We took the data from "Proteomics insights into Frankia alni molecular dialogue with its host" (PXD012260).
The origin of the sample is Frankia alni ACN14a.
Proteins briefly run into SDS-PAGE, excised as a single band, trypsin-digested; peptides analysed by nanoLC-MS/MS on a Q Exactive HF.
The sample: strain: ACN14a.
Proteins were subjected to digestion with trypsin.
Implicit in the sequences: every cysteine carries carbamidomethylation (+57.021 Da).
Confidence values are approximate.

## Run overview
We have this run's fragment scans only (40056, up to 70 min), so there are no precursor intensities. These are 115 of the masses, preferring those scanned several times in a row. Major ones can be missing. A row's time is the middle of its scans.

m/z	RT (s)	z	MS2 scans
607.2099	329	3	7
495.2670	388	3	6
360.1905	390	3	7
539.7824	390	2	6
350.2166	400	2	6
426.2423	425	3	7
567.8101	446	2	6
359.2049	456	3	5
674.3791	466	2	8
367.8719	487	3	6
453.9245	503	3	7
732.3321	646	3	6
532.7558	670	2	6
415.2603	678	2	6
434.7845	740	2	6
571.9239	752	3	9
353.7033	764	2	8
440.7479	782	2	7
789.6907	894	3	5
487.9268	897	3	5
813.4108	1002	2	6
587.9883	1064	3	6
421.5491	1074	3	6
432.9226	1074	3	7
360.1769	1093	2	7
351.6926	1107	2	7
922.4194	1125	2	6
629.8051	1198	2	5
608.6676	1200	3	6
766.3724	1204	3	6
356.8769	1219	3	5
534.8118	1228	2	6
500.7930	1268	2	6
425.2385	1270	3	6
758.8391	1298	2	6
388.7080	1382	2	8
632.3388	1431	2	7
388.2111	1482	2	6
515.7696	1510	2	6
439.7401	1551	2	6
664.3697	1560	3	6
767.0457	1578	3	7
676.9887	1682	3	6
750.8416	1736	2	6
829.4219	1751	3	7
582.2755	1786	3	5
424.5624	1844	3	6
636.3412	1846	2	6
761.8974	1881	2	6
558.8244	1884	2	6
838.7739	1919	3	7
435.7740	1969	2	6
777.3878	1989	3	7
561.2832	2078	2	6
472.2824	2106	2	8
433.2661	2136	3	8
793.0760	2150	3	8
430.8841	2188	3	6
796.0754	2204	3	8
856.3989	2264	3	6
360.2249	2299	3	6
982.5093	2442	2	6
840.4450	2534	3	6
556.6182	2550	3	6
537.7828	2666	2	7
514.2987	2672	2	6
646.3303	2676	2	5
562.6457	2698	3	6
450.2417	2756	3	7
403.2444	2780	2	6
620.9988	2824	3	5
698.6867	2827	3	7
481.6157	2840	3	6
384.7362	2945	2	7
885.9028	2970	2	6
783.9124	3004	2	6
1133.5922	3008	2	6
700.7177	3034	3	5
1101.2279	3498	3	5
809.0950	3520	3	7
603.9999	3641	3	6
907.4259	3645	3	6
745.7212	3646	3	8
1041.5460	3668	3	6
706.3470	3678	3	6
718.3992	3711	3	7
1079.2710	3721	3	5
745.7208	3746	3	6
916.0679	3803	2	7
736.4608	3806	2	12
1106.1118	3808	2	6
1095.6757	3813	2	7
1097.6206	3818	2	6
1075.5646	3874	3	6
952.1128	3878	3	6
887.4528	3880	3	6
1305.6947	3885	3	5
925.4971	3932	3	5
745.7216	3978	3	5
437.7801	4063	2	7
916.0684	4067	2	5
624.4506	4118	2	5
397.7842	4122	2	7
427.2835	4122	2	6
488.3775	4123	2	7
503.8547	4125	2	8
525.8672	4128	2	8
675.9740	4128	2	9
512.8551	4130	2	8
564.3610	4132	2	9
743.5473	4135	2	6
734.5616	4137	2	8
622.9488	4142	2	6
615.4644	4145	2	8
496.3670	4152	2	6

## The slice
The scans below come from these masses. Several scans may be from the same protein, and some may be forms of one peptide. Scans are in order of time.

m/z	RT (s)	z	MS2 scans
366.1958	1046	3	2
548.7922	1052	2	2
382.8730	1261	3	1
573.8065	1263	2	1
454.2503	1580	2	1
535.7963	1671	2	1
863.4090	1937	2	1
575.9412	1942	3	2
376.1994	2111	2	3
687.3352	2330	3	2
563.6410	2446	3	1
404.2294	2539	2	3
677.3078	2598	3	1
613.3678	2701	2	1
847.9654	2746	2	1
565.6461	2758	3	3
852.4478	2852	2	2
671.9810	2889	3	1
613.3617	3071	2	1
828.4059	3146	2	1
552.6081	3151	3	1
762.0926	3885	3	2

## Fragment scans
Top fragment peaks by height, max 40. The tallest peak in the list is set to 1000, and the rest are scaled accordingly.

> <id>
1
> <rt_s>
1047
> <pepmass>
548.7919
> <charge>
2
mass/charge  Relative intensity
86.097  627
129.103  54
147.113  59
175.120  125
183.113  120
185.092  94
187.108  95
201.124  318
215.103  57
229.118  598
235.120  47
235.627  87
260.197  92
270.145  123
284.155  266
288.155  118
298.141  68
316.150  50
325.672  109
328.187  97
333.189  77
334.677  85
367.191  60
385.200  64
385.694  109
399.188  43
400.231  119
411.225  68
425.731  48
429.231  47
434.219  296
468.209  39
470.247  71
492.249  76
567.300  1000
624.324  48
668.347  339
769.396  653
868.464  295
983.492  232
Fragment matches: 175.12 is y1 +R, 333.19 is y3 +SA, 470.25 is y4 +H, 567.30 is y5 +P, 284.16 is y5++, 668.35 is y6 +T, 334.68 is y6++, 769.40 is y7 +T, 385.20 is y7++, 868.46 is y8 +V, 983.49 is y9 +D, 492.25 is y9++, 229.12 is b2 +ID, 328.19 is b3 +V, 429.23 is b4 +T, 325.67 is y6-H2O++, 425.73 is y8-H2O++, 411.23 is b4-H2O, 201.12 is a2, 187.11 is DV-CO internal, 215.10 is DV internal, 235.12 is PH internal, 298.14 is DVT-H2O internal, 316.15 is DVT internal, 86.10 is imm L/I
ID: IDVTTPHSAR
How sure: 0.99
Could also be: none in contention

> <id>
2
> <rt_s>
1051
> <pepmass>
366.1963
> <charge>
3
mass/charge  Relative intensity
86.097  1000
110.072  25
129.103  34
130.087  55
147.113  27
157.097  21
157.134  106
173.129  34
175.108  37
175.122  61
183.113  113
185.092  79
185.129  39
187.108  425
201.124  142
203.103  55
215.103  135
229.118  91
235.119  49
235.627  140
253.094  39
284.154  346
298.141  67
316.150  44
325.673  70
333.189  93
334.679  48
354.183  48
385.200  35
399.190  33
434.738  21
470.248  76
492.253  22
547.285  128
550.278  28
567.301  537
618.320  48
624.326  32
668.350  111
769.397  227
Same neutral mass as scan 1, at another charge and at about the same time. Shared peaks include that scan's y4, y5, y5++, y6, y6++, y7, y7++ and y9++.
Fragment matches: 175.12 is y1 +R, 333.19 is y3 +SA, 470.25 is y4 +H, 235.63 is y4++, 567.30 is y5 +P, 284.15 is y5++, 668.35 is y6 +T, 334.68 is y6++, 769.40 is y7 +T, 385.20 is y7++, 434.74 is y8++ +V, 492.25 is y9++ +D, 229.12 is b2 +ID, 550.28 is y5-NH3, 325.67 is y6-H2O++, 201.12 is a2, 175.11 is TT-CO internal, 185.09 is TT-H2O internal, 187.11 is DV-CO internal, 203.10 is TT internal, 215.10 is DV internal, 235.12 is PH internal, 298.14 is DVT-H2O internal, 316.15 is DVT internal, 86.10 is imm L/I, 110.07 is imm H
ID: IDVTTPHSAR
How sure: 0.99
Could also be: none in contention

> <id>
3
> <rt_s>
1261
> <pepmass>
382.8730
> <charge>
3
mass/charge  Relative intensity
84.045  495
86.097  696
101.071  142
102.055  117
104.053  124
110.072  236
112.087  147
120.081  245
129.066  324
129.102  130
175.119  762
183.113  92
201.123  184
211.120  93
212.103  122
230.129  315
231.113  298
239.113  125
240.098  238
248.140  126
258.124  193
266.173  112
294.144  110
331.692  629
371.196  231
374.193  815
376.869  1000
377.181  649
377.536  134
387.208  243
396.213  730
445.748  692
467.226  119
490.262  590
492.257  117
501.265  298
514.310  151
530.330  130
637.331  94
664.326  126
Fragment matches: 175.12 is y1 +R, 266.17 is y4++ +SLR, 331.69 is y5++ +M, 396.21 is y6++ +E, 445.75 is y7++ +V, 514.31 is y4-NH3, 387.21 is y6-H2O++, 501.27 is y8-NH3++, 239.11 is b2-H2O, 240.10 is b2-NH3, 467.23 is b4-H2O, 101.07 is a1, 376.87 is parent-H2O+++, 183.11 is SL-H2O internal, 201.12 is SL internal, 84.05 is imm E-H2O, 86.10 is imm L/I, 102.06 is imm E, 104.05 is imm M, 112.09 is imm R-NH3
ID: QQVEMSLRR
How sure: 0.99
Could also be: none in contention

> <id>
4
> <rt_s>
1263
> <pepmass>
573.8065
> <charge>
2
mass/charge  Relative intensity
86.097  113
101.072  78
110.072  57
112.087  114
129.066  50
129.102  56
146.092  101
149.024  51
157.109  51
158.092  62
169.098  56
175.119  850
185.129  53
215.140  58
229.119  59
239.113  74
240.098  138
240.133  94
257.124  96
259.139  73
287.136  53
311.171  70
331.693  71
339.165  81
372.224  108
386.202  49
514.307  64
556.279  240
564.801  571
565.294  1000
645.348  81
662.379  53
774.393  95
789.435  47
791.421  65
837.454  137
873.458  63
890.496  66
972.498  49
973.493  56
Fragment matches: 175.12 is y1 +R, 662.38 is y5, 331.69 is y5++, 791.42 is y6 +E, 890.50 is y7 +V, 257.12 is b2 +QQ, 972.50 is b8, 157.11 is y1-H2O, 158.09 is y1-NH3, 514.31 is y4-NH3, 645.35 is y5-NH3, 774.39 is y6-NH3, 873.46 is y7-NH3, 239.11 is b2-H2O, 240.10 is b2-NH3, 339.17 is b3-NH3, 101.07 is a1, 564.80 is parent-H2O++, 565.29 is parent-NH3++, 229.12 is VE internal, 86.10 is imm L/I, 112.09 is imm R-NH3, 973.49 is b8 M+1
ID: QQVEMSLRR
How sure: 0.98
Could also be: none in contention

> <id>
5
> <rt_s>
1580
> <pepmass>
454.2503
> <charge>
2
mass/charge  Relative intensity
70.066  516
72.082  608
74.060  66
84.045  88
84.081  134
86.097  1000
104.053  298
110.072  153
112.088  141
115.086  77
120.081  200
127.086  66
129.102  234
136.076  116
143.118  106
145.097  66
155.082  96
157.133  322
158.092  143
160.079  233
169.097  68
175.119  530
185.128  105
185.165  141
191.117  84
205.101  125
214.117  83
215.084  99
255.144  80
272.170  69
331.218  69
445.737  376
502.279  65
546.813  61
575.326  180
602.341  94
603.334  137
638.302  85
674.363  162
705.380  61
Fragment matches: 175.12 is y1 +R, 638.30 is y6, 602.34 is b6, 158.09 is y1-NH3, 445.74 is parent-NH3++, 86.10 is imm L/I, 104.05 is imm M, 112.09 is imm R-NH3, 120.08 is imm F
ID: RLGFGAMR
How sure: 0.90
Could also be: none in contention

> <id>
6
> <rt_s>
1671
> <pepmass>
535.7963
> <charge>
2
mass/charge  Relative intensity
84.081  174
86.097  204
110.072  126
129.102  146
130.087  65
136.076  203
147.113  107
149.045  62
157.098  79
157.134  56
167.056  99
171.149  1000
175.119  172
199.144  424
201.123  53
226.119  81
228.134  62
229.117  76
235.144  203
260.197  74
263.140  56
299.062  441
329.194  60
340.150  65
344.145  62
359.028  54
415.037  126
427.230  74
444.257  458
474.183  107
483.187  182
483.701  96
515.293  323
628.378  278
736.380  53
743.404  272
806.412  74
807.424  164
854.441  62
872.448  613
Fragment matches: 175.12 is y1 +R, 444.26 is y4 +PAT, 515.29 is y5 +A, 628.38 is y6 +L, 743.40 is y7 +D, 872.45 is y8 +E, 199.14 is b2 +VV, 329.19 is y3-H2O, 427.23 is y4-NH3, 854.44 is y8-H2O, 171.15 is a2, 201.12 is VE-CO internal, 229.12 is VE internal, 344.15 is VED internal, 86.10 is imm L/I
ID: VVEDLAPATR
How sure: 0.99
Could also be: none in contention

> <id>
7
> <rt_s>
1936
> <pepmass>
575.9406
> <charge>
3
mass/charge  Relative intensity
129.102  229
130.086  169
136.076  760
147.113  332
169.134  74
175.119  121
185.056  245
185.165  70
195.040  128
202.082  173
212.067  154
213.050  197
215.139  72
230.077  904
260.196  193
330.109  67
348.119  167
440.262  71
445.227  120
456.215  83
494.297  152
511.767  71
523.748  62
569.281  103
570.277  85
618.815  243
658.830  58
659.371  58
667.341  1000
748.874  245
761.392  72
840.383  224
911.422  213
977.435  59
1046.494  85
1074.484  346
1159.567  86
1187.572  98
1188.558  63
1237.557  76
Fragment matches: 147.11 is y1 +K, 260.20 is y2 +I, 494.30 is y4 +AY, 511.77 is y9++, 569.28 is y10++ +D, 618.82 is y11++ +V, 667.34 is y12++ +P, 445.23 is y12+++, 748.87 is y13++ +Y, 230.08 is b2 +DN, 129.10 is y1-H2O, 130.09 is y1-NH3, 658.83 is y12-NH3++, 212.07 is b2-H2O, 213.05 is b2-NH3, 202.08 is a2, 136.08 is imm Y
ID: DNYPVDREAGDAYIK
How sure: 0.99
Could also be: none in contention

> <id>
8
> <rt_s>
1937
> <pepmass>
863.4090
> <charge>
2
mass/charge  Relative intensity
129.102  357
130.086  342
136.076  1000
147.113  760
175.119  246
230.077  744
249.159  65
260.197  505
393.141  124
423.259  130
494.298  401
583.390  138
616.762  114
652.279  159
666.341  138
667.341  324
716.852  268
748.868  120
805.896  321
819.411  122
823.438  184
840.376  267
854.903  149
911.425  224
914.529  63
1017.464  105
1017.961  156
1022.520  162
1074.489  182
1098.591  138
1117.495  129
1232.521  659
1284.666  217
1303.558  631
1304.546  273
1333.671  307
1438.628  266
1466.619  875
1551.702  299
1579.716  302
Same neutral mass as scan 7, at another charge and at about the same time. The peaks in common include that scan's b2, y1, y2, y4, y12++ and y13++.
Fragment matches: 147.11 is y1 +K, 260.20 is y2 +I, 423.26 is y3 +Y, 494.30 is y4 +A, 666.34 is y6 +GD, 1022.52 is y9 +REA, 1333.67 is y12 +PVD, 667.34 is y12++, 748.87 is y13++ +Y, 805.90 is y14++ +N, 230.08 is b2 +DN, 393.14 is b3 +Y, 1117.50 is b10, 1232.52 is b11 +D, 616.76 is b11++, 1303.56 is b12 +A, 652.28 is b12++, 1466.62 is b13 +Y, 1579.72 is b14 +I, 129.10 is y1-H2O, 130.09 is y1-NH3, 1438.63 is a13, 1551.70 is a14, 854.90 is parent-NH3++, 136.08 is imm Y
ID: DNYPVDREAGDAYIK
How sure: 0.99
Could also be: none in contention

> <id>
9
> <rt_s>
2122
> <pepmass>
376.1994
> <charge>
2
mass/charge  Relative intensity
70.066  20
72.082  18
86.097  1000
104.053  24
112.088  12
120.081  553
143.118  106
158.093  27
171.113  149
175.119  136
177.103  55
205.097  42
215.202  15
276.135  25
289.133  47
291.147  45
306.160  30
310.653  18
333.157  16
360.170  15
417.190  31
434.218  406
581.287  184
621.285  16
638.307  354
Fragment matches: 175.12 is y1 +R, 306.16 is y2 +M, 434.22 is y4 +GA, 581.29 is y5 +F, 291.15 is y5++, 638.31 is y6 +G, 171.11 is b2 +LG, 158.09 is y1-NH3, 289.13 is y2-NH3, 360.17 is y3-NH3, 417.19 is y4-NH3, 621.29 is y6-NH3, 143.12 is a2, 177.10 is GF-CO internal, 205.10 is GF internal, 276.14 is FGA internal, 333.16 is GFGA internal, 86.10 is imm L/I, 104.05 is imm M, 112.09 is imm R-NH3, 120.08 is imm F
ID: LGFGAMR
How sure: 0.99
Could also be: none in contention

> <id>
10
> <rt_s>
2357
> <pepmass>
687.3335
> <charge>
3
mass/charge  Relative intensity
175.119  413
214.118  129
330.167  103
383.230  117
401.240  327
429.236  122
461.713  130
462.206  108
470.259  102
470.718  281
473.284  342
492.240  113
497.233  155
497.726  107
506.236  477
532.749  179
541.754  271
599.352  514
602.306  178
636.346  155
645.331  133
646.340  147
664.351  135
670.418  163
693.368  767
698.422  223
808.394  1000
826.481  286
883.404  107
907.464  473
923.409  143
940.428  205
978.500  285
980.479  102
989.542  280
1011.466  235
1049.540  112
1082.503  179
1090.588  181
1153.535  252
Fragment matches: 175.12 is y1 +R, 473.28 is y5, 636.35 is y6 +Y, 693.37 is y7 +G, 808.39 is y8 +D, 907.46 is y9 +V, 978.50 is y10 +A, 1049.54 is y11 +A, 883.40 is b7, 940.43 is b8 +G, 470.72 is b8++, 1011.47 is b9 +A, 506.24 is b9++, 1082.50 is b10 +A, 541.75 is b10++, 1153.54 is b11 +A, 923.41 is b8-NH3, 461.71 is b8-H2O++, 462.21 is b8-NH3++, 497.23 is b9-H2O++, 497.73 is b9-NH3++, 532.75 is b10-H2O++, 214.12 is AAA internal
ID: QWRPDAEGAAAVDGYGAVAR
How sure: 0.99
Could also be: none in contention

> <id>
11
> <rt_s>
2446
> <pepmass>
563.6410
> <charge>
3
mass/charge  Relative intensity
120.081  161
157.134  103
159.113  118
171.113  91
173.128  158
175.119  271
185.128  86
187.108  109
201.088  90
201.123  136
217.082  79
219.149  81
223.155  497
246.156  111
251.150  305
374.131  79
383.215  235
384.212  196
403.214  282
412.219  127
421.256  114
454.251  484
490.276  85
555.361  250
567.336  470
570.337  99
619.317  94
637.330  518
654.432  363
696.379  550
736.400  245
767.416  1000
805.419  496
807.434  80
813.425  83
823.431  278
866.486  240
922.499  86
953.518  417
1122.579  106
Fragment matches: 175.12 is y1 +R, 246.16 is y2 +A, 383.22 is y3 +H, 454.25 is y4 +A, 567.34 is y5 +L, 696.38 is y6 +E, 767.42 is y7 +A, 384.21 is y7++, 866.49 is y8 +V, 953.52 is y9 +S, 251.15 is b2 +HI, 421.26 is b4 +GL, 637.33 is b6 +SE, 736.40 is b7 +V, 823.43 is b8 +S, 412.22 is b8++, 922.50 is b9 +V, 1122.58 is b11 +AE, 490.28 is b5-H2O, 619.32 is b6-H2O, 805.42 is b8-H2O, 403.21 is b8-H2O++, 223.16 is a2, 157.13 is LA-CO internal, 159.11 is VS-CO internal, 171.11 is IG internal, 173.13 is LS-CO internal, 185.13 is LA internal, 187.11 is VS internal, 201.09 is AE internal, 201.12 is LS internal, 217.08 is SE internal
ID: HIGLSEVSVAELAHAR
How sure: 0.99
Could also be: none in contention

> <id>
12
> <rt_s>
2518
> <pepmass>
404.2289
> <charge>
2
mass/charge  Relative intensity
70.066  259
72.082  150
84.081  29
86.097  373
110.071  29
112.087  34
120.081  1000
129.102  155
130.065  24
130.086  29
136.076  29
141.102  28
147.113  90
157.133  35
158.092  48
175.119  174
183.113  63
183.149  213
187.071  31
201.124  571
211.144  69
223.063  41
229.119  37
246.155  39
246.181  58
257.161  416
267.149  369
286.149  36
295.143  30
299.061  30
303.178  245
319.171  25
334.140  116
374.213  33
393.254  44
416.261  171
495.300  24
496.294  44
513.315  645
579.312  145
Fragment matches: 175.12 is y1 +R, 246.16 is y2 +A, 303.18 is y3 +G, 416.26 is y4 +I, 513.32 is y5 +P, 257.16 is y5++, 295.14 is b2 +FF, 158.09 is y1-NH3, 286.15 is y3-NH3, 267.15 is a2, 183.15 is PI-CO internal, 211.14 is PI internal, 70.07 is imm P, 86.10 is imm L/I, 112.09 is imm R-NH3, 120.08 is imm F
ID: FFPIGAR
How sure: 0.99
Could also be: none in contention

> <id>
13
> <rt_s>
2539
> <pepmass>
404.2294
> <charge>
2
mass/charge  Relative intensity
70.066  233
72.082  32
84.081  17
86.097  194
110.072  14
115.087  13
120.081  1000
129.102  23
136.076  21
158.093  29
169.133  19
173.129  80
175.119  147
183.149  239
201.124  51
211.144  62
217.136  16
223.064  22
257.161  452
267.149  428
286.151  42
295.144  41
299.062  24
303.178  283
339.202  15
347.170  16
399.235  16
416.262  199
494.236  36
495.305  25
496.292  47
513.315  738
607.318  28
The same precursor as scan 12 and at about the same time. Shared peaks include that scan's b2, y1, y3, y4, y5 and y5++.
Fragment matches: 175.12 is y1 +R, 303.18 is y3 +GA, 416.26 is y4 +I, 513.32 is y5 +P, 257.16 is y5++, 295.14 is b2 +FF, 158.09 is y1-NH3, 286.15 is y3-NH3, 399.24 is y4-NH3, 496.29 is y5-NH3, 267.15 is a2, 183.15 is PI-CO internal, 211.14 is PI internal, 339.20 is PIGA internal, 70.07 is imm P, 86.10 is imm L/I, 120.08 is imm F
ID: FFPIGAR
How sure: 0.99
Could also be: none in contention

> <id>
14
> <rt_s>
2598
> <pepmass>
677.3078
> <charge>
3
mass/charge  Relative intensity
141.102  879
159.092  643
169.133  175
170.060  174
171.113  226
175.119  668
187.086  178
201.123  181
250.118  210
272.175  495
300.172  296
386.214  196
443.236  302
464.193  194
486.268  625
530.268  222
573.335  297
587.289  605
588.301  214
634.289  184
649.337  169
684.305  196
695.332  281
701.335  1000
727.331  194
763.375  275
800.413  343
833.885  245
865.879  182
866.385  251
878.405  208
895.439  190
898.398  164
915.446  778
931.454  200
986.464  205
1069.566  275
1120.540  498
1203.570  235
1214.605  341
Fragment matches: 175.12 is y1 +R, 486.27 is y4 +PVD, 649.34 is y5 +Y, 763.38 is y6 +N, 878.41 is y7 +D, 1120.54 is y10 +GGK, 727.33 is y12++ +WM(ox), 865.88 is y14++ +NY, 300.17 is b2 +IW, 634.29 is b10++, 1203.57 is y11-CH4SO, 695.33 is y12-CH4SO++, 833.89 is y14-CH4SO++, 272.18 is a2, 464.19 is WNY internal, 159.09 is imm W, 866.39 is y14++ M+1
ID: IWNYWM(ox)GGKDNYPVDR
How sure: 0.90
Could also be: none in contention

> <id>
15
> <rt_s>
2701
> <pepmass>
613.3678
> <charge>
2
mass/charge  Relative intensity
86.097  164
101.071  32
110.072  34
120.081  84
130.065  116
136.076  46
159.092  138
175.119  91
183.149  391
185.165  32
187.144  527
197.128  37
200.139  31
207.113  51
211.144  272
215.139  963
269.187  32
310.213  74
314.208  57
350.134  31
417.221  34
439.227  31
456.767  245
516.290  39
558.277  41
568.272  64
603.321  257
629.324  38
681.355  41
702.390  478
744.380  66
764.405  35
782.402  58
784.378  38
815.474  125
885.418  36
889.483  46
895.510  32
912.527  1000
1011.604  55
Fragment matches: 175.12 is y1 +R, 417.22 is y3 +QN, 516.29 is y4 +V, 603.32 is y5 +S, 702.39 is y6 +V, 815.47 is y7 +I, 912.53 is y8 +P, 456.77 is y8++, 1011.60 is y9 +V, 215.14 is b2 +TL, 314.21 is b3 +V, 197.13 is b2-H2O, 187.14 is a2, 183.15 is PI-CO internal, 211.14 is PI internal, 310.21 is LVP internal, 86.10 is imm L/I, 101.07 is imm Q
ID: TLVPIVSVQNR
How sure: 0.99
Could also be: none in contention

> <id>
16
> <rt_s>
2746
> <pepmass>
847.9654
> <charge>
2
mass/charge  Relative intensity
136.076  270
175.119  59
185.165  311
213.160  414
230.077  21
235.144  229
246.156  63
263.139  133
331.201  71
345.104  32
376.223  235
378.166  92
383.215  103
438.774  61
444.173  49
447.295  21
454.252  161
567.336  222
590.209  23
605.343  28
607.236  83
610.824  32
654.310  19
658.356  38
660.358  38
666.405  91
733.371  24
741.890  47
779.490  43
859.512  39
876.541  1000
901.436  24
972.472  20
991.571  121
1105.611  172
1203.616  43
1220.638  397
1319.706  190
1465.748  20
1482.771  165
Fragment matches: 175.12 is y1 +R, 246.16 is y2 +A, 383.22 is y3 +H, 454.25 is y4 +A, 567.34 is y5 +L, 666.41 is y6 +V, 779.49 is y7 +L, 876.54 is y8 +P, 438.77 is y8++, 991.57 is y9 +D, 1105.61 is y10 +N, 1220.64 is y11 +D, 610.82 is y11++, 1319.71 is y12 +V, 660.36 is y12++, 1482.77 is y13 +Y, 741.89 is y13++, 213.16 is b2 +IV, 376.22 is b3 +Y, 859.51 is y8-NH3, 1203.62 is y11-NH3, 1465.75 is y13-NH3, 733.37 is y13-NH3++, 185.17 is a2, 230.08 is DN internal, 235.14 is VY-CO internal, 263.14 is VY internal, 345.10 is DND internal, 378.17 is YVD internal, 444.17 is VDND internal, 136.08 is imm Y
ID: IVYVDNDPLVLAHAR
How sure: 0.99
Could also be: none in contention

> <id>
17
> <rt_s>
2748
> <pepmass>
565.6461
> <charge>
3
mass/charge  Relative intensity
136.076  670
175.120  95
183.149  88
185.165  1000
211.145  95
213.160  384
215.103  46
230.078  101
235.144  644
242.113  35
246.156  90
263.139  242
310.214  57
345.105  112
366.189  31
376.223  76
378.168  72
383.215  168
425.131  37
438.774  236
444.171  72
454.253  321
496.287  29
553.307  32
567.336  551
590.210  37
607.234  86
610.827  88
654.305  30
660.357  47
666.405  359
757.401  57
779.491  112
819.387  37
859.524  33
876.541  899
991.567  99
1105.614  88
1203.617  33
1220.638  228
The same neutral mass as scan 16, at another charge and at about the same time. The peaks in common include scan 16's y7, y8, y8++, y9, y10, y11, y11++ and y12++.
Fragment matches: 175.12 is y1 +R, 246.16 is y2 +A, 383.22 is y3 +H, 454.25 is y4 +A, 567.34 is y5 +L, 666.41 is y6 +V, 779.49 is y7 +L, 876.54 is y8 +P, 438.77 is y8++, 991.57 is y9 +D, 496.29 is y9++, 1105.61 is y10 +N, 553.31 is y10++, 1220.64 is y11 +D, 610.83 is y11++, 660.36 is y12++ +V, 213.16 is b2 +IV, 376.22 is b3 +Y, 819.39 is b7, 366.19 is y3-NH3, 1203.62 is y11-NH3, 185.17 is a2, 183.15 is PL-CO internal, 211.15 is PL internal, 215.10 is VD internal, 230.08 is DN internal, 235.14 is VY-CO internal, 263.14 is VY internal, 310.21 is PLV internal, 345.11 is DND internal, 378.17 is YVD internal, 444.17 is VDND internal, 136.08 is imm Y
ID: IVYVDNDPLVLAHAR
How sure: 0.99
Could also be: none in contention

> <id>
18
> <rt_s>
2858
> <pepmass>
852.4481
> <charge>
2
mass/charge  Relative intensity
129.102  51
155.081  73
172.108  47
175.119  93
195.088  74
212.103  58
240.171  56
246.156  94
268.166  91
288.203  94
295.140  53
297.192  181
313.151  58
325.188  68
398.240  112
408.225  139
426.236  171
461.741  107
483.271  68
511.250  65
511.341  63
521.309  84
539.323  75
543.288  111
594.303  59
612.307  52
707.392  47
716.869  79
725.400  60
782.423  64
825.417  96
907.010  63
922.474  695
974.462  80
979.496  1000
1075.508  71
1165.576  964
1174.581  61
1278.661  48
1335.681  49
Fragment matches: 175.12 is y1 +R, 246.16 is y2 +A, 543.29 is y5 +PAE, 825.42 is y8 +PAN, 922.47 is y9 +P, 461.74 is y9++, 979.50 is y10 +G, 1165.58 is y11 +W, 1278.66 is y12 +I, 1335.68 is y13 +G, 716.87 is y14++ +P, 426.24 is b5, 539.32 is b6 +I, 725.40 is b7 +W, 782.42 is b8 +G, 408.23 is b5-H2O, 521.31 is b6-H2O, 707.39 is b7-H2O, 398.24 is a5, 155.08 is GP internal, 212.10 is NP internal, 268.17 is PGI internal, 313.15 is TGPG internal, 325.19 is GPGI internal
ID: ITGPGIWGPPANPAEAR
How sure: 0.99
Could also be: none in contention

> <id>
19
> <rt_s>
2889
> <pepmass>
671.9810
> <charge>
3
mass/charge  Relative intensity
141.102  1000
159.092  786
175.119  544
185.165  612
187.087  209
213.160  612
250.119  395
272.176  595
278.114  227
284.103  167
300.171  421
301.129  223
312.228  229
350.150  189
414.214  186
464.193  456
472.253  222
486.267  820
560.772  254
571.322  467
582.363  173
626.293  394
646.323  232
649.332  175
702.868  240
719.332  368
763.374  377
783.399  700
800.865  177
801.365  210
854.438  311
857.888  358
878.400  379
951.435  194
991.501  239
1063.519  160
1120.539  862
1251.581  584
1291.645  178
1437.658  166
Relative to scan 14, this peptide measures about 15.98 Da lighter. Shared peaks include scan 14's b2, y1, y4, y5, y6, y7 and y10. Moved by the same mass, divided by the ion's charge: scan 14's y12++ to 719.33, y14++ to 857.89.
Fragment matches: 175.12 is y1 +R, 486.27 is y4 +PVD, 649.33 is y5 +Y, 763.37 is y6 +N, 878.40 is y7 +D, 1063.52 is y9 +GK, 1120.54 is y10 +G, 560.77 is y10++, 1437.66 is y12 +WM, 719.33 is y12++, 800.87 is y13++ +Y, 857.89 is y14++ +N, 300.17 is b2 +IW, 414.21 is b3 +N, 272.18 is a2, 250.12 is NY-CO internal, 278.11 is NY internal, 301.13 is WN internal, 350.15 is YW internal, 464.19 is WNY internal, 159.09 is imm W, 801.37 is y13++ M+1
ID: IWNYWMGGKDNYPVDR
How sure: 0.99
Could also be: none in contention

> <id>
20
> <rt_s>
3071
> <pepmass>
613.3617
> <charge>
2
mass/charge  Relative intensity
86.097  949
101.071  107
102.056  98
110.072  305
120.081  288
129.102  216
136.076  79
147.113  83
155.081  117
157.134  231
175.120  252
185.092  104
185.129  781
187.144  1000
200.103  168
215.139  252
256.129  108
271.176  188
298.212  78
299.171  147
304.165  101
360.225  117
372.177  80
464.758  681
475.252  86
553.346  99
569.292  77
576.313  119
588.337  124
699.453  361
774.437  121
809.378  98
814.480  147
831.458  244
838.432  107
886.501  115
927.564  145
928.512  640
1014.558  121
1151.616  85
Fragment matches: 147.11 is y1 +K, 360.23 is y4 +AAA, 475.25 is y5 +D, 588.34 is y6 +L, 774.44 is y8 +SV, 831.46 is y9 +G, 928.51 is y10 +P, 464.76 is y10++, 185.13 is b2 +LA, 298.21 is b3 +L, 129.10 is y1-H2O, 271.18 is y3-H2O, 157.13 is a2, 155.08 is PG internal, 569.29 is PGSVLD internal, 86.10 is imm L/I
ID: LALPGSVLDAAAK
How sure: 0.99
Could also be: none in contention

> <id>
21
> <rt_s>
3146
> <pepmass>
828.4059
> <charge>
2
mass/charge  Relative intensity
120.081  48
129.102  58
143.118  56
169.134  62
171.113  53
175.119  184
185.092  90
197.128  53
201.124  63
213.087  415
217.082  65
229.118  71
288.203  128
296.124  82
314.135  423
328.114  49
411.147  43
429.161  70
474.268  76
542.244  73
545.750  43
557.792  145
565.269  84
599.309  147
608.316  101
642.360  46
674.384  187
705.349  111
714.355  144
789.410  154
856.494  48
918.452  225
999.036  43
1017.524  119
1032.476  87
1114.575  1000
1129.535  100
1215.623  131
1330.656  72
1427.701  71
Fragment matches: 175.12 is y1 +R, 288.20 is y2 +L, 474.27 is y4 +GE, 674.38 is y6 +SL, 789.41 is y7 +D, 918.45 is y8 +E, 1017.52 is y9 +V, 1114.58 is y10 +P, 557.79 is y10++, 1215.62 is y11 +T, 608.32 is y11++, 1330.66 is y12 +D, 1427.70 is y13 +P, 714.36 is y13++, 229.12 is b2 +ID, 542.24 is b5 +PDT, 599.31 is y11-H2O++, 705.35 is y13-H2O++, 201.12 is a2, 143.12 is LG-CO internal, 169.13 is PV-CO internal, 171.11 is LG internal, 185.09 is DP-CO internal, 197.13 is PV internal, 213.09 is DP internal, 217.08 is DT internal, 296.12 is PDT-H2O internal, 314.14 is PDT internal, 328.11 is DPD internal, 429.16 is DPDT internal
ID: IDPDTPVEDSLGELR
How sure: 0.99
Could also be: none in contention

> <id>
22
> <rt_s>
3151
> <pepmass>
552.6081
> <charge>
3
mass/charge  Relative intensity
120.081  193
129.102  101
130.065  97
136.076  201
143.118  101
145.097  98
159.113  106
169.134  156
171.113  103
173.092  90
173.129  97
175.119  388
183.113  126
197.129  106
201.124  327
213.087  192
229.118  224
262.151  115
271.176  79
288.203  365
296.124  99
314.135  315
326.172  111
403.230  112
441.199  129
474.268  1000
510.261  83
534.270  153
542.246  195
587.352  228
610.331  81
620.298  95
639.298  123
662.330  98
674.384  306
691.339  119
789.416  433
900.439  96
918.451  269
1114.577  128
Same neutral mass as scan 21, at another charge and at about the same time. Shared peaks include that scan's b5, y1, y2, y4, y6, y7, y8 and y10.
Fragment matches: 175.12 is y1 +R, 288.20 is y2 +L, 474.27 is y4 +GE, 587.35 is y5 +L, 674.38 is y6 +S, 789.42 is y7 +D, 918.45 is y8 +E, 1114.58 is y10 +PV, 229.12 is b2 +ID, 326.17 is b3 +P, 441.20 is b4 +D, 542.25 is b5 +T, 639.30 is b6 +P, 271.18 is y2-NH3, 900.44 is y8-H2O, 201.12 is a2, 143.12 is LG-CO internal, 169.13 is PV-CO internal, 171.11 is LG internal, 197.13 is PV internal, 213.09 is DP internal, 296.12 is PDT-H2O internal, 314.14 is PDT internal
ID: IDPDTPVEDSLGELR
How sure: 0.99
Could also be: none in contention

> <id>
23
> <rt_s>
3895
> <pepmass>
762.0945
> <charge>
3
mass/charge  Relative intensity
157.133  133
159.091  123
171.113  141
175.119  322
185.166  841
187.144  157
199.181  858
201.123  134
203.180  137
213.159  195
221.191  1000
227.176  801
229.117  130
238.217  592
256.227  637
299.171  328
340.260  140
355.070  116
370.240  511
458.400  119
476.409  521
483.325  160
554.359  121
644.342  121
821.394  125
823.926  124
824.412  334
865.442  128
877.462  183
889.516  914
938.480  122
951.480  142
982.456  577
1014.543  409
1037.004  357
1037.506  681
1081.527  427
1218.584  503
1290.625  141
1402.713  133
Fragment matches: nothing assigned
ID: not identified

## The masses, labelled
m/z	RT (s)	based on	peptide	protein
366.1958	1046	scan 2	IDVTTPHSAR	S-adenosyl methyltransferase (Q0REL7)
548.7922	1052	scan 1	IDVTTPHSAR	S-adenosyl methyltransferase (Q0REL7)
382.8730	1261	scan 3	QQVEMSLRR	Oxidoreductase, NAD(P)-binding domain (Q0RPP1)
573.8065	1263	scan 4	QQVEMSLRR	Oxidoreductase, NAD(P)-binding domain (Q0RPP1)
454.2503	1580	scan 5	RLGFGAMR	Oxidoreductase, NAD(P)-binding domain (Q0RPP1)
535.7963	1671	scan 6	VVEDLAPATR	Molybdopterin oxidoreductase (Q0RAT1)
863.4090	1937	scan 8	DNYPVDREAGDAYIK	S-adenosyl methyltransferase (Q0REL7)
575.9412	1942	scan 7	DNYPVDREAGDAYIK	S-adenosyl methyltransferase (Q0REL7)
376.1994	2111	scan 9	LGFGAMR	Oxidoreductase, NAD(P)-binding domain (Q0RPP1)
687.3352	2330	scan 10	QWRPDAEGAAAVDGYGAVAR	S-adenosyl methyltransferase (Q0REL7)
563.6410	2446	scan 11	HIGLSEVSVAELAHAR	Oxidoreductase, NAD(P)-binding domain (Q0RPP1)
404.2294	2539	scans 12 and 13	FFPIGAR	Molybdopterin oxidoreductase (Q0RAT1)
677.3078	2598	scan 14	IWNYWM(ox)GGKDNYPVDR	S-adenosyl methyltransferase (Q0REL7)
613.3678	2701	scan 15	TLVPIVSVQNR	Oxidoreductase, NAD(P)-binding domain (Q0RPP1)
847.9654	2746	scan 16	IVYVDNDPLVLAHAR	S-adenosyl methyltransferase (Q0REL7)
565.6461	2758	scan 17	IVYVDNDPLVLAHAR	S-adenosyl methyltransferase (Q0REL7)
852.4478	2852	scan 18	ITGPGIWGPPANPAEAR	Oxidoreductase, NAD(P)-binding domain (Q0RPP1)
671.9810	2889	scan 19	IWNYWMGGKDNYPVDR	S-adenosyl methyltransferase (Q0REL7)
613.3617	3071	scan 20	LALPGSVLDAAAK	Oxidoreductase, NAD(P)-binding domain (Q0RPP1)
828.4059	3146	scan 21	IDPDTPVEDSLGELR	Oxidoreductase, NAD(P)-binding domain (Q0RPP1)
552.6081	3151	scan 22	IDPDTPVEDSLGELR	Oxidoreductase, NAD(P)-binding domain (Q0RPP1)
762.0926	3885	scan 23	no label	-

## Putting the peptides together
- Scans 1, 2, 7, 8, 10, 14, 16, 17 and 19: 5 peptides of S-adenosyl methyltransferase (FRAAL5458, Q0REL7). These scans cover residues 6-39, 97-111 and 238-257 of its 259 residues.
- Scans 3, 4, 5, 9, 11, 15, 18, 20, 21 and 22: 8 peptides of Oxidoreductase, NAD(P)-binding domain (FRAAL1839, Q0RPP1). These scans cover residues 34-58, 125-133, 147-161, 171-197 and 230-242 of its 299 residues.
- Scans 6, 12 and 13: 2 peptides of Molybdopterin oxidoreductase (FRAAL6836, Q0RAT1). These scans cover residues 67-73 and 82-91 of its 115 residues.